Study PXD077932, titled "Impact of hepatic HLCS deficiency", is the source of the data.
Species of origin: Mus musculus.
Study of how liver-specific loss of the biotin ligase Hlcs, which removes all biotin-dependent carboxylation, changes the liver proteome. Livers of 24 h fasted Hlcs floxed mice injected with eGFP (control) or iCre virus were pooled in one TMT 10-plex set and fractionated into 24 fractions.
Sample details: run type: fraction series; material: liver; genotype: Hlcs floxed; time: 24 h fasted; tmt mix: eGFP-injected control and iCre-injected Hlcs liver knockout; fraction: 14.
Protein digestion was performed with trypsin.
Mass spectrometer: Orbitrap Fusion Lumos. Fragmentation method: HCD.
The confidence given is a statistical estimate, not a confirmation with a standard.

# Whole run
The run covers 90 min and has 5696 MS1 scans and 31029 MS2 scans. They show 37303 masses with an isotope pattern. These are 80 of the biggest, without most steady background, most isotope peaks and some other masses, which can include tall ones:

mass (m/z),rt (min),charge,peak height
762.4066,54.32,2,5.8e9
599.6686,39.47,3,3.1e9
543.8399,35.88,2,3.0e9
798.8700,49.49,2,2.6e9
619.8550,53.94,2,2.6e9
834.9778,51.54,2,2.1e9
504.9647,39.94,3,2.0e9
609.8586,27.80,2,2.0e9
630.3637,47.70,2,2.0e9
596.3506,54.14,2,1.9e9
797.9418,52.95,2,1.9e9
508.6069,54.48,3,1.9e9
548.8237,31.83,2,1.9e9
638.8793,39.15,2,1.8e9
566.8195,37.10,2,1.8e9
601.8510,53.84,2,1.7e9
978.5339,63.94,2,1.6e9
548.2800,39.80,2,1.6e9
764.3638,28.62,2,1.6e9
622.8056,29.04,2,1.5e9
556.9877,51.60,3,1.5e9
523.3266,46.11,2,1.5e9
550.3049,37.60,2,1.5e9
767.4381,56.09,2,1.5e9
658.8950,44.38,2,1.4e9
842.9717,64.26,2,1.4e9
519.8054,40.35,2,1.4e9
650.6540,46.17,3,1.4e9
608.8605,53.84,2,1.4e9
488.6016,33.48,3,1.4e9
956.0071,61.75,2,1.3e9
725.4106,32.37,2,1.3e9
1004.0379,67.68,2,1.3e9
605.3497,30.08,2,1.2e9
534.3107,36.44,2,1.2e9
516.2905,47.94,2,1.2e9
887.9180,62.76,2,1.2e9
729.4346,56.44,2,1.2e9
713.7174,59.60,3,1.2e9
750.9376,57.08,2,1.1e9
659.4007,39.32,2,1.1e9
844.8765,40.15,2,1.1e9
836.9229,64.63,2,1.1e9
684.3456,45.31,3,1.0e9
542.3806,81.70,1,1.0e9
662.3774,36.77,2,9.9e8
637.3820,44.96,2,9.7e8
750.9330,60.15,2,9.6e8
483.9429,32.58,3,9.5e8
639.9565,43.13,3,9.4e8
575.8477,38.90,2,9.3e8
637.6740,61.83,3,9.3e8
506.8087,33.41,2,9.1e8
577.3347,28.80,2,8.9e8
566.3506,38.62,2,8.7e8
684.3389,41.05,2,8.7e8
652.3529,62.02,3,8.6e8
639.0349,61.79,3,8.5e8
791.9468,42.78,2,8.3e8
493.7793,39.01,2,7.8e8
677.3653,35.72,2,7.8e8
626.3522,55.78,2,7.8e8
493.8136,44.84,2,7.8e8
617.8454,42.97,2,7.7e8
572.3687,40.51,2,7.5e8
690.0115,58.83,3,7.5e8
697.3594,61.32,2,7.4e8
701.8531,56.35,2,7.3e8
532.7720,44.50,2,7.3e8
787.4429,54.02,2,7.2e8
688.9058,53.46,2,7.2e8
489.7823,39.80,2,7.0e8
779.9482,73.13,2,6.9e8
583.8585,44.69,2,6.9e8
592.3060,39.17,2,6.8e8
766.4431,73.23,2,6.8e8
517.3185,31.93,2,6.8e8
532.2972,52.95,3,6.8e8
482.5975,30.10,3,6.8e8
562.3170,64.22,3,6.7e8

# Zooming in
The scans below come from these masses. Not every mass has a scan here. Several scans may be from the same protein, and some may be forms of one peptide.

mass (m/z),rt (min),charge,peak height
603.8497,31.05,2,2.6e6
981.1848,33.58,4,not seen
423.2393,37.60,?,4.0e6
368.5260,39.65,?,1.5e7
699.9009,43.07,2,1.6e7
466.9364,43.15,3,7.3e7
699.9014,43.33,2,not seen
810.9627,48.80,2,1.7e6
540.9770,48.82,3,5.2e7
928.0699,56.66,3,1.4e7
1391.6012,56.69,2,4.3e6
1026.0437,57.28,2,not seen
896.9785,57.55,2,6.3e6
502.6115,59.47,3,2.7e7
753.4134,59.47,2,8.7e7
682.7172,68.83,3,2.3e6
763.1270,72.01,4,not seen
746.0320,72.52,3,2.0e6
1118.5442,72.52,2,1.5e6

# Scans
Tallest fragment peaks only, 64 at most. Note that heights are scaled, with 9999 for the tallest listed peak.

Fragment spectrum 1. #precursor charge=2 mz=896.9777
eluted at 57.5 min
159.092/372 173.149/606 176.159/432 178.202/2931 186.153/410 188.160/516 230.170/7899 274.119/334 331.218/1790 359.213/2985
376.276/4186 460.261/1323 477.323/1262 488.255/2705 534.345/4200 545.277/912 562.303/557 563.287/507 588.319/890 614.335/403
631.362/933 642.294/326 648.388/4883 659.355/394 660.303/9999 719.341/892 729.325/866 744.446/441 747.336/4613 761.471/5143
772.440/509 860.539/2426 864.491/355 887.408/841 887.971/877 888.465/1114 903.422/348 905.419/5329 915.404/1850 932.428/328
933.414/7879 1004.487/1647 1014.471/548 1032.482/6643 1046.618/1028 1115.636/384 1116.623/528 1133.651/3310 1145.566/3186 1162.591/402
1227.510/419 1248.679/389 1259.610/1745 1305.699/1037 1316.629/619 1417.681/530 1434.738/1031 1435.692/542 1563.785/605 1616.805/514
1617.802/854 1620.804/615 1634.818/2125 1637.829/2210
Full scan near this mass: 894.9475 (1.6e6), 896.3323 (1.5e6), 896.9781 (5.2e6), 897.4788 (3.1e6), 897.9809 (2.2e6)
Annotated peaks:
159.09 → imm W
230.17 → cleaved tag
274.12 → internal SW
331.22 → a1
359.21 → b1
376.28 → y1
460.26 → a2
477.32 → y2
488.26 → b2
534.35 → y3
545.28 → b3
631.36 → y4-17
642.29 → b4-18
648.39 → y4
660.30 → b4
719.34 → a5
729.33 → b5-18
744.45 → y5-17
747.34 → b5
761.47 → y5
860.54 → y6
887.97 → p-18^2+
888.47 → p-17^2+
905.42 → a6
915.40 → b6-18
933.41 → b6
1004.49 → a7
1014.47 → b7-18
1032.48 → b7
1046.62 → y7
1115.64 → y8-18
1116.62 → y8-17
1133.65 → y8
1145.57 → b8
1248.68 → y9
1259.61 → b9
1305.70 → y10
1316.63 → b10
1417.68 → b11
1434.74 → y11
Call: [TMT6plex]-EEGDSWVLNGTK[TMT6plex]
Confidence in the match: 99%

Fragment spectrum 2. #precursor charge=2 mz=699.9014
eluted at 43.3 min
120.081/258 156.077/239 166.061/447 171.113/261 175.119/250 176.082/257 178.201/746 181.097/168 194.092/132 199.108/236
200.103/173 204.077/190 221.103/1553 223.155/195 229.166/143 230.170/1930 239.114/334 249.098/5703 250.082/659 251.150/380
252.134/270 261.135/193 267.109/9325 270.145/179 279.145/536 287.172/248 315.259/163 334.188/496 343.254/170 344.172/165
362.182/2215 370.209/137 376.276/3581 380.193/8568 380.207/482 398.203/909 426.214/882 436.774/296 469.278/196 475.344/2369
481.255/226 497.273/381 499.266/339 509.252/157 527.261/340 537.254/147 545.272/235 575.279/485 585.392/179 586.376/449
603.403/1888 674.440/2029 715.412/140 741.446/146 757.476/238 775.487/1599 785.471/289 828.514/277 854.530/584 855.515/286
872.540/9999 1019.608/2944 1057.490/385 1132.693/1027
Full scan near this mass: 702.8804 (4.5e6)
Annotated peaks:
120.08 → imm F
171.11 → internal PT-28
181.10 → internal PT-18
199.11 → internal PT
200.10 → internal AQ
223.16 → internal HL-28
230.17 → cleaved tag
239.11 → a2
249.10 → b2-18
251.15 → internal HL
252.13 → internal PTA-18
267.11 → b2
270.15 → internal PTA
362.18 → b3-18
376.28 → y1
380.19 → b3
398.20 → internal PTAQ
436.77 → y6^2+
475.34 → y2
497.27 → internal PTAQV
499.27 → a4
509.25 → b4-18
527.26 → b4
585.39 → y3-18
586.38 → y3-17
603.40 → y3
674.44 → y4
757.48 → y5-18
775.49 → y5
854.53 → y6-18
855.52 → y6-17
872.54 → y6
1019.61 → y7
1132.69 → y8
Call: EHLFPTAQVK[TMT6plex]
Confidence in the match: 99%

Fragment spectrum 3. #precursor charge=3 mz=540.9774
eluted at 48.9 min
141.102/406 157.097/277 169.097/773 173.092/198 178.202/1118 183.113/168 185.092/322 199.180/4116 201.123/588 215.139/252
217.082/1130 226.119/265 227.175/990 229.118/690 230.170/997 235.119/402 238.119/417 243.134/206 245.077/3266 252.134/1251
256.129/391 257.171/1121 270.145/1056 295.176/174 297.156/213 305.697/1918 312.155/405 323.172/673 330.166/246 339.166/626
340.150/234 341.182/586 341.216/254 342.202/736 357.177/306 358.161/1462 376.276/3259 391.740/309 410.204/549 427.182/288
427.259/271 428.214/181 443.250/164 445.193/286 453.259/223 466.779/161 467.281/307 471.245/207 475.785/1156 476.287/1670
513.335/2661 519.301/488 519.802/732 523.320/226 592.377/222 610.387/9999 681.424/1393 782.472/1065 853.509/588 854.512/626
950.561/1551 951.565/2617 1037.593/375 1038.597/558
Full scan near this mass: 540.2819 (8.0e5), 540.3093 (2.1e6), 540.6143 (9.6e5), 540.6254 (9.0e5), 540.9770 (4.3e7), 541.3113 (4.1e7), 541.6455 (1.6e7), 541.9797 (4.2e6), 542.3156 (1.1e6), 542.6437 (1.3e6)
Annotated peaks:
141.10 → internal PA-28
157.10 → internal SP-28
169.10 → internal PA
173.09 → internal AT
183.11 → internal LS-18
185.09 → internal SP
199.18 → a2
201.12 → internal LS
215.14 → internal EL-28
217.08 → internal DE-28
227.18 → b2
229.12 → internal LD
230.17 → cleaved tag
235.12 → internal PH
238.12 → internal SPA-18
243.13 → internal EL
245.08 → internal DE
252.13 → internal PAT-18
256.13 → internal SPA
257.17 → y2^2+
270.15 → internal PAT
305.70 → y3^2+
312.16 → internal ELS-18
330.17 → internal ELS
340.15 → internal LDE-18
341.18 → internal PATA
341.22 → y4^2+
342.20 → b3
357.18 → internal SPAT
358.16 → internal LDE
376.28 → y1
391.74 → y5^2+
427.26 → y6^2+
443.25 → a4
445.19 → internal DELS
466.78 → y7-18^2+
471.25 → b4
475.79 → y7^2+
513.34 → y2
519.30 → y8^2+
592.38 → y3-18
610.39 → y3
681.42 → y4
782.47 → y5
853.51 → y6
854.51 → y6 13C
950.56 → y7
1037.59 → y8
Call: LLDELSPATAPHK[TMT6plex]
Confidence in the match: 99%

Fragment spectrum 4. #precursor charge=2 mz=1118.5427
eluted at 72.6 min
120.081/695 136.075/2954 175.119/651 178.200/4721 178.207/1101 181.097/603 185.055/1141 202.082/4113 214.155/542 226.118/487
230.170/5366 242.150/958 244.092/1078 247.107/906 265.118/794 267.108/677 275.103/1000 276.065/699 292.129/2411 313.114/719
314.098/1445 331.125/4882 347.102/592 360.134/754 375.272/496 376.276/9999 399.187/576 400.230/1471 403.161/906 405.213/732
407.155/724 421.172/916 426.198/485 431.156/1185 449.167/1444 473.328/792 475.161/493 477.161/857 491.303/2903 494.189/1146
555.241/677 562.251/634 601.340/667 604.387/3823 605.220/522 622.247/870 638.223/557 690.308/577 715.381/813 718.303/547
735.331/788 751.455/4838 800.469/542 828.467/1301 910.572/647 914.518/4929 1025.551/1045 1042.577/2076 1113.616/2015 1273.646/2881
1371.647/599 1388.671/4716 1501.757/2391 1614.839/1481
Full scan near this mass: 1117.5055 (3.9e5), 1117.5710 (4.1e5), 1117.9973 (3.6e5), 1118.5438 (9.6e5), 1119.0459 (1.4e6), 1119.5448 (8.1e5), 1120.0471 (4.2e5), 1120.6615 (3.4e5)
Annotated peaks:
120.08 → imm F
136.08 → imm Y
185.06 → b2-17
202.08 → b2
214.16 → internal QL-28
230.17 → cleaved tag
242.15 → internal QL
244.09 → internal NE
276.07 → internal DC[Carbamidomethyl]
292.13 → internal YQ
313.11 → b3-18
314.10 → b3-17
331.13 → b3
347.10 → internal DC[Carbamidomethyl]A
360.13 → internal C[Carbamidomethyl]AQ
376.28 → y1
403.16 → internal EYQ-18
405.21 → internal YQL
407.16 → internal NEY
421.17 → internal EYQ
475.16 → internal DC[Carbamidomethyl]AQ
477.16 → b4-17
491.30 → y2
494.19 → b4
604.39 → y3
605.22 → b5-17
622.25 → b5
718.30 → b6-17
735.33 → b6
751.46 → y4
914.52 → y5
1025.55 → y6-17
1042.58 → y6
1113.62 → y7
1273.65 → y8
1371.65 → y9-17
1388.67 → y9
1501.76 → y10
1614.84 → y11
Call: SNEYQLIDC[Carbamidomethyl]AQYFLDK[TMT6plex]
Confidence in the match: 99%

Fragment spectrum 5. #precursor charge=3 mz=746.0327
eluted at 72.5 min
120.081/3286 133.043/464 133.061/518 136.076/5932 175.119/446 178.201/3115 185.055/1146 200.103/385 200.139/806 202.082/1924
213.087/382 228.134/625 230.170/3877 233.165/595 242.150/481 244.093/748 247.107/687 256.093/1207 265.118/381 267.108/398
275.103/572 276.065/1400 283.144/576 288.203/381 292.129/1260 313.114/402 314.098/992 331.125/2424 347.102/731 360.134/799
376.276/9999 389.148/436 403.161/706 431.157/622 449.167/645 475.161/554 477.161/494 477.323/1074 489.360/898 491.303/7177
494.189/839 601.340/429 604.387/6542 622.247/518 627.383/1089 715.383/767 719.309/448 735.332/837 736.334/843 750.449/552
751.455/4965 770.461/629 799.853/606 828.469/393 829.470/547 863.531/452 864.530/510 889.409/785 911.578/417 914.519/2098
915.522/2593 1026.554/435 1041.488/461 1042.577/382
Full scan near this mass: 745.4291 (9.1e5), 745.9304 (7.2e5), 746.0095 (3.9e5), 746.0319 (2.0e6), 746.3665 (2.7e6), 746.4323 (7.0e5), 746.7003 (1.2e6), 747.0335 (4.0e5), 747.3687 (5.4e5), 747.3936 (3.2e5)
The same neutral mass as scan 4, in a different charge state and at about the same time. Recurring here: that scan's b5, b6, y1, y2, y3, y4, y5 and y6.
Annotated peaks:
120.08 → imm F
133.04 → imm C(cam)
136.08 → imm Y
185.06 → b2-17
200.10 → internal AQ
202.08 → b2
230.17 → cleaved tag
242.15 → internal QL
244.09 → internal NE
276.07 → internal DC[Carbamidomethyl]
292.13 → internal YQ
313.11 → b3-18
314.10 → b3-17
331.13 → b3
347.10 → internal DC[Carbamidomethyl]A
360.13 → internal C[Carbamidomethyl]AQ
376.28 → y1
389.15 → internal IDC[Carbamidomethyl]
475.16 → internal DC[Carbamidomethyl]AQ
477.16 → b4-17
491.30 → y2
494.19 → b4
604.39 → y3
622.25 → b5
735.33 → b6
751.46 → y4
914.52 → y5
1042.58 → y6
Call: SNEYQLIDC[Carbamidomethyl]AQYFLDK[TMT6plex]
Confidence in the match: 99%

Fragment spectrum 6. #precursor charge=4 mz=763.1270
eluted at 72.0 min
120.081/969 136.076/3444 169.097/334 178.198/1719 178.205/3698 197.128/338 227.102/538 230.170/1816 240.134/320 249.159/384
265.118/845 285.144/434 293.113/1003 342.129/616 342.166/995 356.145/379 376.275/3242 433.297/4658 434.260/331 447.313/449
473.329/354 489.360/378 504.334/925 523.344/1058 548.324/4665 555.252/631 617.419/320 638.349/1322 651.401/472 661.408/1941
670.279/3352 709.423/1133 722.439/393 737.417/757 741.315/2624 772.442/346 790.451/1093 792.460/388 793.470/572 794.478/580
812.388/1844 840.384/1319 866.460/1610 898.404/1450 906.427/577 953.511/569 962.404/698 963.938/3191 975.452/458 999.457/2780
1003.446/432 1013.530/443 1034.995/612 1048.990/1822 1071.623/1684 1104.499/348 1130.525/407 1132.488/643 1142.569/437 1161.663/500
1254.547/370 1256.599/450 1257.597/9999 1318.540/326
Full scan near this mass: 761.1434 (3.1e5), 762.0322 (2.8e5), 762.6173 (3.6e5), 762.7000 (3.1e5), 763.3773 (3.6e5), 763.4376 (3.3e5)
Annotated peaks:
120.08 → imm F
136.08 → imm Y
230.17 → cleaved tag
265.12 → internal YE-28
293.11 → internal YE
342.13 → internal EDP
376.28 → y1
433.30 → y2
434.26 → b2
548.32 → y3
555.25 → internal PRDAD
638.35 → b4
661.41 → y4
670.28 → internal PRDADD
709.42 → a5
737.42 → b5
772.44 → y5-18
790.45 → y5
866.46 → b6
906.43 → b14^2+
953.51 → y6
963.94 → b15^2+
999.46 → b16^2+
1013.53 → b7
1048.99 → b17^2+
1130.53 → b18^2+
1142.57 → b8
1257.60 → b9
Call: [TMT6plex]-GFGFVEFEDPRDADDAVYELDGK[TMT6plex]
Confidence in the match: 99%

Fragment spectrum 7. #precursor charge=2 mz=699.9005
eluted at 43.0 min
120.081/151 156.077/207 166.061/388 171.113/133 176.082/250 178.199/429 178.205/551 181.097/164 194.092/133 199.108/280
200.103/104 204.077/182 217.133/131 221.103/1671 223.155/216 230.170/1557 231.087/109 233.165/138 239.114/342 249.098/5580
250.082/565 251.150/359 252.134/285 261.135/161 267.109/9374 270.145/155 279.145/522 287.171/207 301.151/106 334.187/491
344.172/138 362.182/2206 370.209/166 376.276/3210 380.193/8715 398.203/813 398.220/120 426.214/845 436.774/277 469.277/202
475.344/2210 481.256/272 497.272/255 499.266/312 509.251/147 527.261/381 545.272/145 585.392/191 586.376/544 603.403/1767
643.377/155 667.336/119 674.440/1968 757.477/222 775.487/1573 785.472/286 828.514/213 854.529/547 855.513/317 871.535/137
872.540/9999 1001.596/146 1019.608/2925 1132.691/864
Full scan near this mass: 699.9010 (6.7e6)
The same precursor as scan 2 and at about the same time. Shared peaks include scan 2's y2, y3, y4, y5, y6, y6^2+, y7 and y8.
Annotated peaks:
120.08 → imm F
171.11 → internal PT-28
181.10 → internal PT-18
199.11 → internal PT
200.10 → internal AQ
223.16 → internal HL-28
230.17 → cleaved tag
239.11 → a2
249.10 → b2-18
251.15 → internal HL
252.13 → internal PTA-18
267.11 → b2
270.15 → internal PTA
301.15 → internal TAQ
362.18 → b3-18
376.28 → y1
380.19 → b3
398.20 → internal PTAQ
398.22 → internal HLF
436.77 → y6^2+
475.34 → y2
497.27 → internal PTAQV
499.27 → a4
509.25 → b4-18
527.26 → b4
585.39 → y3-18
586.38 → y3-17
603.40 → y3
674.44 → y4
757.48 → y5-18
775.49 → y5
854.53 → y6-18
855.51 → y6-17
872.54 → y6
1001.60 → y7-18
1019.61 → y7
1132.69 → y8
Call: EHLFPTAQVK[TMT6plex]
Confidence in the match: 99%

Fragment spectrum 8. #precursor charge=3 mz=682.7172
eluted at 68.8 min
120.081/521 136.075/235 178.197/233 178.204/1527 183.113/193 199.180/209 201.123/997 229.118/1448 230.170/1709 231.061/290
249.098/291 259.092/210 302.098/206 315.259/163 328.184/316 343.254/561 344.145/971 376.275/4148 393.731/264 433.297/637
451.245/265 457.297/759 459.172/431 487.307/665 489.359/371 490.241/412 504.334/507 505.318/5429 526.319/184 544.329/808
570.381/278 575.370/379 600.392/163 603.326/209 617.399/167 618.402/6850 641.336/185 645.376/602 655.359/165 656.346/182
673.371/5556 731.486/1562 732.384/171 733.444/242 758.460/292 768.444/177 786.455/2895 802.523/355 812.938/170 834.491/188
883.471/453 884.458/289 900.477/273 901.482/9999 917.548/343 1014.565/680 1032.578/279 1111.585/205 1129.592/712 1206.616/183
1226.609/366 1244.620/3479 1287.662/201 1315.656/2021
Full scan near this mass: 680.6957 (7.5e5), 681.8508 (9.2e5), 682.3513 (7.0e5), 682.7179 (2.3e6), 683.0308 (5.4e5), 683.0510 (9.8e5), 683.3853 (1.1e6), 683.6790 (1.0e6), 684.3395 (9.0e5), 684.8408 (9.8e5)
Annotated peaks:
201.12 → internal LD-28
229.12 → internal LD
230.17 → cleaved tag
231.06 → internal DD
302.10 → internal DDA
315.26 → a1
343.25 → b1
344.15 → internal DLD
376.28 → y1
457.30 → b2
459.17 → internal DLDD
487.31 → y2-18
505.32 → y2
526.32 → b3-18
544.33 → b3
600.39 → y3-18
618.40 → y3
645.38 → a4
655.36 → b4-18
656.35 → b4-17
673.37 → b4
731.49 → y4
758.46 → a5
768.44 → b5-18
786.46 → b5
802.52 → y5
883.47 → b6-18
884.46 → b6-17
901.48 → b6
917.55 → y6
1014.57 → b7
1032.58 → y7
1111.59 → b8-18
1129.59 → b8
1226.61 → b9-18
1244.62 → b9
1287.66 → a10
1315.66 → b10
Call: [TMT6plex]-LNSELDLDDAILEK[TMT6plex]
Confidence in the match: 99%

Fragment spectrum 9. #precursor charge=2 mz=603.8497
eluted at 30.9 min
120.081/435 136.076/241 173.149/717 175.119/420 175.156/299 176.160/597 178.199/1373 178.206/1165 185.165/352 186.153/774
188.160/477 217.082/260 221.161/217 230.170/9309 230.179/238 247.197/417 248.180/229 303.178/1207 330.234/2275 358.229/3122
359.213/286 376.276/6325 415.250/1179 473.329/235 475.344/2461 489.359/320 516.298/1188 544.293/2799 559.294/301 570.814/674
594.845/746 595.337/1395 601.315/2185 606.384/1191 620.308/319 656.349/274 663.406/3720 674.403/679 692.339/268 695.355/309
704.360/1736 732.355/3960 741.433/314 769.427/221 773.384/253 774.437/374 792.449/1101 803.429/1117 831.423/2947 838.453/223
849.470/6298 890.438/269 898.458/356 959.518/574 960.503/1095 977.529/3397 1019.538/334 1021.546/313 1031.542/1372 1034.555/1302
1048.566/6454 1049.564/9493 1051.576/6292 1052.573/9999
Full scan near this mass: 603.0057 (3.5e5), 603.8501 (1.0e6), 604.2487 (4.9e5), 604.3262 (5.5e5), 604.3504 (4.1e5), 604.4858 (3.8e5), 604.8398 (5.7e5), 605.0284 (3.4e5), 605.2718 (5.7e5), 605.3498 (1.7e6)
Annotated peaks:
230.17 → cleaved tag
330.23 → a1
358.23 → b1
376.28 → y1
415.25 → b2
475.34 → y2
516.30 → a3
544.29 → b3
594.85 → p-18^2+
595.34 → p-17^2+
601.32 → b4
606.38 → y3
663.41 → y4
704.36 → a5
732.36 → b5
774.44 → y5-18
792.45 → y5
803.43 → a6
831.42 → b6
849.47 → y6
Call: [TMT6plex]-QGEGMVK[TMT6plex]
Confidence in the match: 99%

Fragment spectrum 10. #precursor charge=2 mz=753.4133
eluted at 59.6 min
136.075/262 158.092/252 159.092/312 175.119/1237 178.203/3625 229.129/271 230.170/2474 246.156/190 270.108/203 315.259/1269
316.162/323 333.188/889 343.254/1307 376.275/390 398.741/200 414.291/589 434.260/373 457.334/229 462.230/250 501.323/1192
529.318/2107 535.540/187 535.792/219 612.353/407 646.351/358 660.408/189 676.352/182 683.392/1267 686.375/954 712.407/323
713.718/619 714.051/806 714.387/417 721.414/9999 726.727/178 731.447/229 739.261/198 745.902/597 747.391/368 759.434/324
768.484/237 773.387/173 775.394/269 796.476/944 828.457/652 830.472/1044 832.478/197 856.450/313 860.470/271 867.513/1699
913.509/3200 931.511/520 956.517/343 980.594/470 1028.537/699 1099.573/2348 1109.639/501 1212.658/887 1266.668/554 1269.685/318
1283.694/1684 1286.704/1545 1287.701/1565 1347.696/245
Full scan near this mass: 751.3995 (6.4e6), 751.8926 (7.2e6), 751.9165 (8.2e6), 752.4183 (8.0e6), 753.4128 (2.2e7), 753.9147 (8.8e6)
Annotated peaks:
158.09 → y1-17
175.12 → y1
229.13 → y2-17
230.17 → cleaved tag
246.16 → y2
315.26 → a1
316.16 → y3-17
333.19 → y3
343.25 → b1
414.29 → b2
462.23 → y4
501.32 → a3
529.32 → b3
612.35 → b4-64
646.35 → y6
676.35 → b4
683.39 → b5-64
721.41 → p-64^2+
747.39 → b5
759.43 → y7
796.48 → b6-64
830.47 → y8
832.48 → a6
860.47 → b6
867.51 → b7-64
913.51 → y9-64
931.51 → b7
980.59 → b8-64
1028.54 → y10-64
1099.57 → y11-64
1109.64 → b9-64
Call: [TMT6plex]-LADM[Oxidation]ALALESAR
Confidence in the match: 99%

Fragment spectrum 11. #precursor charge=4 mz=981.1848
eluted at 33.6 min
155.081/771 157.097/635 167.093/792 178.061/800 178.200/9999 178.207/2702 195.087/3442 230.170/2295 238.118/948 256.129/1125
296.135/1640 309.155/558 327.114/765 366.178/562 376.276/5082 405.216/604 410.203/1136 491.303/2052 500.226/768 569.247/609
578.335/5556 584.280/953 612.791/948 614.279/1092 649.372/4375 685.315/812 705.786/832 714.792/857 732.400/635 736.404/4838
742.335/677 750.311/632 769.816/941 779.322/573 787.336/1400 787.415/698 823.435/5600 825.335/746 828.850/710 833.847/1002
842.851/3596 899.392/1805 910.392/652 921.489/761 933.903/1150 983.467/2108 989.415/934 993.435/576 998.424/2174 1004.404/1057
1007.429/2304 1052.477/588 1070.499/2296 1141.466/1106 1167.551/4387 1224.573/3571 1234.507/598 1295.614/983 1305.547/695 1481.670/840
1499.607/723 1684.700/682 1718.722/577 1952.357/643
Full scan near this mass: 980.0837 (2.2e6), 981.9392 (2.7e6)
Annotated peaks:
155.08 → internal PG
167.09 → a2
195.09 → b2
230.17 → cleaved tag
238.12 → internal PGT-18
256.13 → internal PGT
296.14 → b3
376.28 → y1
491.30 → y2
500.23 → b5
569.25 → b6-18
578.34 → y3
584.28 → y9^2+
612.79 → y10^2+
649.37 → y4
705.79 → b14-18^2+
714.79 → b14^2+
736.40 → y5
750.31 → b15^2+
769.82 → b16-18^2+
823.44 → y6
833.85 → b17-18^2+
842.85 → b17^2+
899.39 → b18^2+
933.90 → b19-18^2+
983.47 → y7
998.42 → b20-18^2+
1004.40 → b10
1007.43 → b20^2+
1070.50 → y8
1141.47 → b11
1167.55 → y9
1224.57 → y10
1295.61 → y11
1305.55 → b27-17^2+
1481.67 → y13
1499.61 → b15
1684.70 → b17
Call: GHTGFSSNSEHGTEAGQISEPGTATGEAGPSC[Carbamidomethyl]SSASDK[TMT6plex]
Confidence in the match: 99%

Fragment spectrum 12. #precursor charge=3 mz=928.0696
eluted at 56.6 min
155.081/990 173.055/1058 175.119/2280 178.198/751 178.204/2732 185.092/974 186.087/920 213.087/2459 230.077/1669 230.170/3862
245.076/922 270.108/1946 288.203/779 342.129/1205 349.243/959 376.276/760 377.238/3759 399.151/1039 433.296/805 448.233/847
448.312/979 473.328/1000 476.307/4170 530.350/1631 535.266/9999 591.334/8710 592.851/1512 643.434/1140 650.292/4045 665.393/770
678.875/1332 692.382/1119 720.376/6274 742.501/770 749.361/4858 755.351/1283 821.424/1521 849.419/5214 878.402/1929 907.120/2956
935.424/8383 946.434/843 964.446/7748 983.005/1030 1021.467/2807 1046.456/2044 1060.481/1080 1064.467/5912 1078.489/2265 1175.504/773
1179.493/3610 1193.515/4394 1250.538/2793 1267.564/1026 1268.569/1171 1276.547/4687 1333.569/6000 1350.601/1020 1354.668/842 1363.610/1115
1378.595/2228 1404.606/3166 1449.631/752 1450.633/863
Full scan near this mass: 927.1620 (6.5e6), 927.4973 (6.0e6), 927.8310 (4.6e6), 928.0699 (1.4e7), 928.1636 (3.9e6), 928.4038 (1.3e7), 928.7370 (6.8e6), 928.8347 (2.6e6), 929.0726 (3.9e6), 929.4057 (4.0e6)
Annotated peaks:
155.08 → internal GP
173.06 → internal DG
175.12 → y1
185.09 → internal PD-28
186.09 → internal GQ
213.09 → internal PD
230.08 → internal DGG
230.17 → cleaved tag
245.08 → internal DE
270.11 → internal GPD
288.20 → y2
342.13 → internal PDE
349.24 → a1
377.24 → b1
399.15 → internal GPDE
448.23 → y3
448.31 → a2
476.31 → b2
535.27 → y4
591.33 → b3
650.29 → y5
692.38 → a4
720.38 → b4
749.36 → y6
821.42 → a5
849.42 → b5
878.40 → y7
935.42 → y8
946.43 → b6-18
964.45 → b6
1021.47 → b7
1046.46 → y9-18
1060.48 → b8-18
1064.47 → y9
1078.49 → b8
1175.50 → b9-18
1179.49 → y10
1193.52 → b9
1250.54 → b10
1276.55 → y11
1333.57 → y12
1350.60 → a11
1378.60 → b11
1404.61 → y13
1449.63 → b12
1450.63 → b12 13C
Call: [TMT6plex]-FVDEEDGGDGQAGPDEGEVDSC[Carbamidomethyl]LR
Confidence in the match: 99%

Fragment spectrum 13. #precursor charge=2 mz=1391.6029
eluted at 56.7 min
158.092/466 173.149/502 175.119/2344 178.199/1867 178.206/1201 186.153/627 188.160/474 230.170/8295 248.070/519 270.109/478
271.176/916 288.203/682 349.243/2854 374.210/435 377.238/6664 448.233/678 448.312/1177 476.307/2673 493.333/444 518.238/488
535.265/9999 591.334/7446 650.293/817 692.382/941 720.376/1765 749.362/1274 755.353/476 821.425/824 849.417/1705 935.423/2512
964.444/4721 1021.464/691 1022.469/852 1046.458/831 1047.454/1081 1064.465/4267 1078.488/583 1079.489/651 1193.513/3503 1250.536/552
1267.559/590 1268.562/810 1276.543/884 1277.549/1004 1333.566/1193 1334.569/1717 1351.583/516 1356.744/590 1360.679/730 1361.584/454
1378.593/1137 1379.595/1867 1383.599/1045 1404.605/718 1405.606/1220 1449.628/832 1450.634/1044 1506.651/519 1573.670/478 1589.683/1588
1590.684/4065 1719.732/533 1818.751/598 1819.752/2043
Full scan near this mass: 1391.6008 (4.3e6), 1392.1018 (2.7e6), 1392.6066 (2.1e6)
Same neutral mass as scan 12, in a different charge state and at about the same time. Shared peaks include scan 12's y4, y5, y6, y8, y9, y11, y12 and y13.
Annotated peaks:
158.09 → y1-17
175.12 → y1
230.17 → cleaved tag
248.07 → internal SC[Carbamidomethyl]
270.11 → internal GPD
271.18 → y2-17
288.20 → y2
349.24 → a1
377.24 → b1
448.23 → y3
448.31 → a2
476.31 → b2
518.24 → y4-17
535.27 → y4
591.33 → b3
650.29 → y5
692.38 → a4
720.38 → b4
749.36 → y6
821.43 → a5
849.42 → b5
935.42 → y8
964.44 → b6
1021.46 → b7
1022.47 → b7 13C
1046.46 → y9-18
1047.45 → y9-18 13C
1064.47 → y9
1078.49 → b8
1079.49 → b8 13C
1193.51 → b9
1250.54 → b10
1276.54 → y11
1277.55 → y11 13C
1333.57 → y12
1334.57 → y12 13C
1378.59 → b11
1379.60 → b11 13C
1404.61 → y13
1405.61 → y13 13C
1449.63 → b12
1450.63 → b12 13C
1506.65 → b13
1589.68 → y15
1818.75 → y18
Call: [TMT6plex]-FVDEEDGGDGQAGPDEGEVDSC[Carbamidomethyl]LR
Confidence in the match: 99%

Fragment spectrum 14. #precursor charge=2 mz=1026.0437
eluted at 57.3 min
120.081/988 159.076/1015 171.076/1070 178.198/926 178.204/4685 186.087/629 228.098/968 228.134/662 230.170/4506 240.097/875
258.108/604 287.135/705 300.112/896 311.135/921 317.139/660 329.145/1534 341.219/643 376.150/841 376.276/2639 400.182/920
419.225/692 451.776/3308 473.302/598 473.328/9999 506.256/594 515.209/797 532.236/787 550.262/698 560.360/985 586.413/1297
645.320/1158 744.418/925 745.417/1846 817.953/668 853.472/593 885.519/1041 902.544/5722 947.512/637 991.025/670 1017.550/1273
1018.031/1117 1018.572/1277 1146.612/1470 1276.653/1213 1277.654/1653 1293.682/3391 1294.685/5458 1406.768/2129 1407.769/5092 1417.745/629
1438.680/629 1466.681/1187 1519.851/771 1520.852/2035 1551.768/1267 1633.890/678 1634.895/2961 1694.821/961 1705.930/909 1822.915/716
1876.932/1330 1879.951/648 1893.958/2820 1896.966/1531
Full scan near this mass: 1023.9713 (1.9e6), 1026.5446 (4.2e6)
Annotated peaks:
120.08 → imm F
159.08 → b2
228.10 → b3-18
230.17 → cleaved tag
287.14 → internal TAN
329.15 → b4-18
341.22 → internal NLI
376.28 → y1
400.18 → b5-18
473.33 → y2
515.21 → b6-17
532.24 → b6
586.41 → y3
645.32 → b7
885.52 → y5-17
902.54 → y5
1146.61 → y7
1276.65 → y8-17
1277.65 → y8-17 13C
1293.68 → y8
1406.77 → y9
1519.85 → y10
1633.89 → y11
Call: ASSTANLIFEDC[Carbamidomethyl]RIPK[TMT6plex]
Confidence in the match: 99%

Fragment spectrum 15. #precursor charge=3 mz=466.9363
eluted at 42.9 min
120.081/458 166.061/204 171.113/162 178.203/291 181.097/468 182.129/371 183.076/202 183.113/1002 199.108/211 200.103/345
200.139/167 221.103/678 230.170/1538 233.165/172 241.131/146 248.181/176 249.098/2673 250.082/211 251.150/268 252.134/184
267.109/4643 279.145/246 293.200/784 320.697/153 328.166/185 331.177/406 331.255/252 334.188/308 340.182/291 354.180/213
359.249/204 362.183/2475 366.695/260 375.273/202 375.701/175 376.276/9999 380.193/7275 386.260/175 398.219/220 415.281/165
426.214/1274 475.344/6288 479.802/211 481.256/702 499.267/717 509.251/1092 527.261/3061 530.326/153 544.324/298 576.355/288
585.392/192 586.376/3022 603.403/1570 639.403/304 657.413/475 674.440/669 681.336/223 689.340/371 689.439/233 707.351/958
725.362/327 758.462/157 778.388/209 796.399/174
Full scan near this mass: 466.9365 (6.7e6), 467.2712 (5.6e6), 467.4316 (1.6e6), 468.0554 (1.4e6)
Same neutral mass as scan 7, in a different charge state and at about the same time. Shared peaks include scan 7's b2, b3, b4, y1, y2, y3 and y4.
Annotated peaks:
120.08 → imm F
171.11 → internal PT-28
181.10 → internal PT-18
199.11 → internal PT
200.10 → internal AQ
230.17 → cleaved tag
249.10 → b2-18
251.15 → internal HL
267.11 → b2
354.18 → b6-18^2+
359.25 → y1-17
362.18 → b3-18
376.28 → y1
380.19 → b3
398.22 → internal HLF
475.34 → y2
499.27 → a4
509.25 → b4-18
527.26 → b4
585.39 → y3-18
586.38 → y3-17
603.40 → y3
657.41 → y4-17
674.44 → y4
707.35 → b6-18
725.36 → b6
758.46 → y5-17
778.39 → b7-18
796.40 → b7
Call: EHLFPTAQVK[TMT6plex]
Confidence in the match: 99%

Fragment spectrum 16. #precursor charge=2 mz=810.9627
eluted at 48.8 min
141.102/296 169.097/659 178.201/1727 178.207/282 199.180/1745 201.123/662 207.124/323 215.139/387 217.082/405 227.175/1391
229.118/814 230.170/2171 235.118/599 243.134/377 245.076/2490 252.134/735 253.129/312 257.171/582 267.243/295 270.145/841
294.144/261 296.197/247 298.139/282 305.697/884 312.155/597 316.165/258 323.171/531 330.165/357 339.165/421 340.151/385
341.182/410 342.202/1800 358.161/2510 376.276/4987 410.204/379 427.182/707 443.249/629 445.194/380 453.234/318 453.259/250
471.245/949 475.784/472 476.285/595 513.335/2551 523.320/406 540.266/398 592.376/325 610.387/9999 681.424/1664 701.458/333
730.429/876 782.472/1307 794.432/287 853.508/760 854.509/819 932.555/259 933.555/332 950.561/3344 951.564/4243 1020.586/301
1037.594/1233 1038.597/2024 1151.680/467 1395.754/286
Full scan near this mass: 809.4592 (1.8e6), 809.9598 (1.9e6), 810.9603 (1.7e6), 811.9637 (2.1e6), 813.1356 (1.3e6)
Same neutral mass as scan 3, in a different charge state and at about the same time. The peaks in common include scan 3's y2, y3, y4, y5, y6, y7, y7^2+ and y8.
Annotated peaks:
141.10 → internal PA-28
169.10 → internal PA
199.18 → a2
201.12 → internal LS
207.12 → internal PH-28
215.14 → internal EL-28
217.08 → internal DE-28
227.18 → b2
229.12 → internal LD
230.17 → cleaved tag
235.12 → internal PH
243.13 → internal EL
245.08 → internal DE
252.13 → internal PAT-18
270.15 → internal PAT
312.16 → internal ELS-18
330.17 → internal ELS
340.15 → internal LDE-18
341.18 → internal PATA
342.20 → b3
358.16 → internal LDE
376.28 → y1
443.25 → a4
445.19 → internal DELS
453.23 → b4-18
471.25 → b4
475.78 → y7^2+
513.34 → y2
592.38 → y3-18
610.39 → y3
681.42 → y4
782.47 → y5
853.51 → y6
854.51 → y6 13C
932.56 → y7-18
950.56 → y7
1037.59 → y8
Call: LLDELSPATAPHK[TMT6plex]
Confidence in the match: 99%

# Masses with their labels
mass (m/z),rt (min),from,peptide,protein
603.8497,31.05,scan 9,[TMT6plex]-QGEGMVK[TMT6plex],Fech
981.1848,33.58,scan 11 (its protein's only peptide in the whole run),GHTGFSSNSEHGTEAGQISEPGTATGEAGPSC[Carbamidomethyl]SSASDK[TMT6plex],Ppm1g (rests on one peptide)
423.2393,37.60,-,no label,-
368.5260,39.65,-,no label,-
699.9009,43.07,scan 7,EHLFPTAQVK[TMT6plex],Acads
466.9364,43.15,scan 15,EHLFPTAQVK[TMT6plex],Acads
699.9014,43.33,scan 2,EHLFPTAQVK[TMT6plex],Acads
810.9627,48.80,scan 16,LLDELSPATAPHK[TMT6plex],Fech
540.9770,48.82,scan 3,LLDELSPATAPHK[TMT6plex],Fech
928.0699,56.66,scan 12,[TMT6plex]-FVDEEDGGDGQAGPDEGEVDSC[Carbamidomethyl]LR,Arpc5
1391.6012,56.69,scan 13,[TMT6plex]-FVDEEDGGDGQAGPDEGEVDSC[Carbamidomethyl]LR,Arpc5
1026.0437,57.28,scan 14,ASSTANLIFEDC[Carbamidomethyl]RIPK[TMT6plex],Acads
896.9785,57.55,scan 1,[TMT6plex]-EEGDSWVLNGTK[TMT6plex],Acads
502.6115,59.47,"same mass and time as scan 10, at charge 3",[TMT6plex]-LADM[Oxidation]ALALESAR,Acads
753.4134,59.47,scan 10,[TMT6plex]-LADM[Oxidation]ALALESAR,Acads
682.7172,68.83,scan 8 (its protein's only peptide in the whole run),[TMT6plex]-LNSELDLDDAILEK[TMT6plex],Rmnd1 (rests on one peptide)
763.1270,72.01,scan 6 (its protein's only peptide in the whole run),[TMT6plex]-GFGFVEFEDPRDADDAVYELDGK[TMT6plex],Srsf5 (rests on one peptide)
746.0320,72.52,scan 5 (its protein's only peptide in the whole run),SNEYQLIDC[Carbamidomethyl]AQYFLDK[TMT6plex],Gnas (rests on one peptide)
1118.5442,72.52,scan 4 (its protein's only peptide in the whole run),SNEYQLIDC[Carbamidomethyl]AQYFLDK[TMT6plex],Gnas (rests on one peptide)

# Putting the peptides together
- Scans 1, 2, 7, 10, 14 and 15: 4 peptides of Short-chain specific acyl-CoA dehydrogenase, mitochondrial (Acads, Q07417). These scans cover residues 63-72, 172-183, 235-250 and 314-325 of its 412 residues.
- Scans 3, 9 and 16: 2 peptides of Ferrochelatase, mitochondrial (Fech, P22315). These scans cover residues 138-157 of its 422 residues.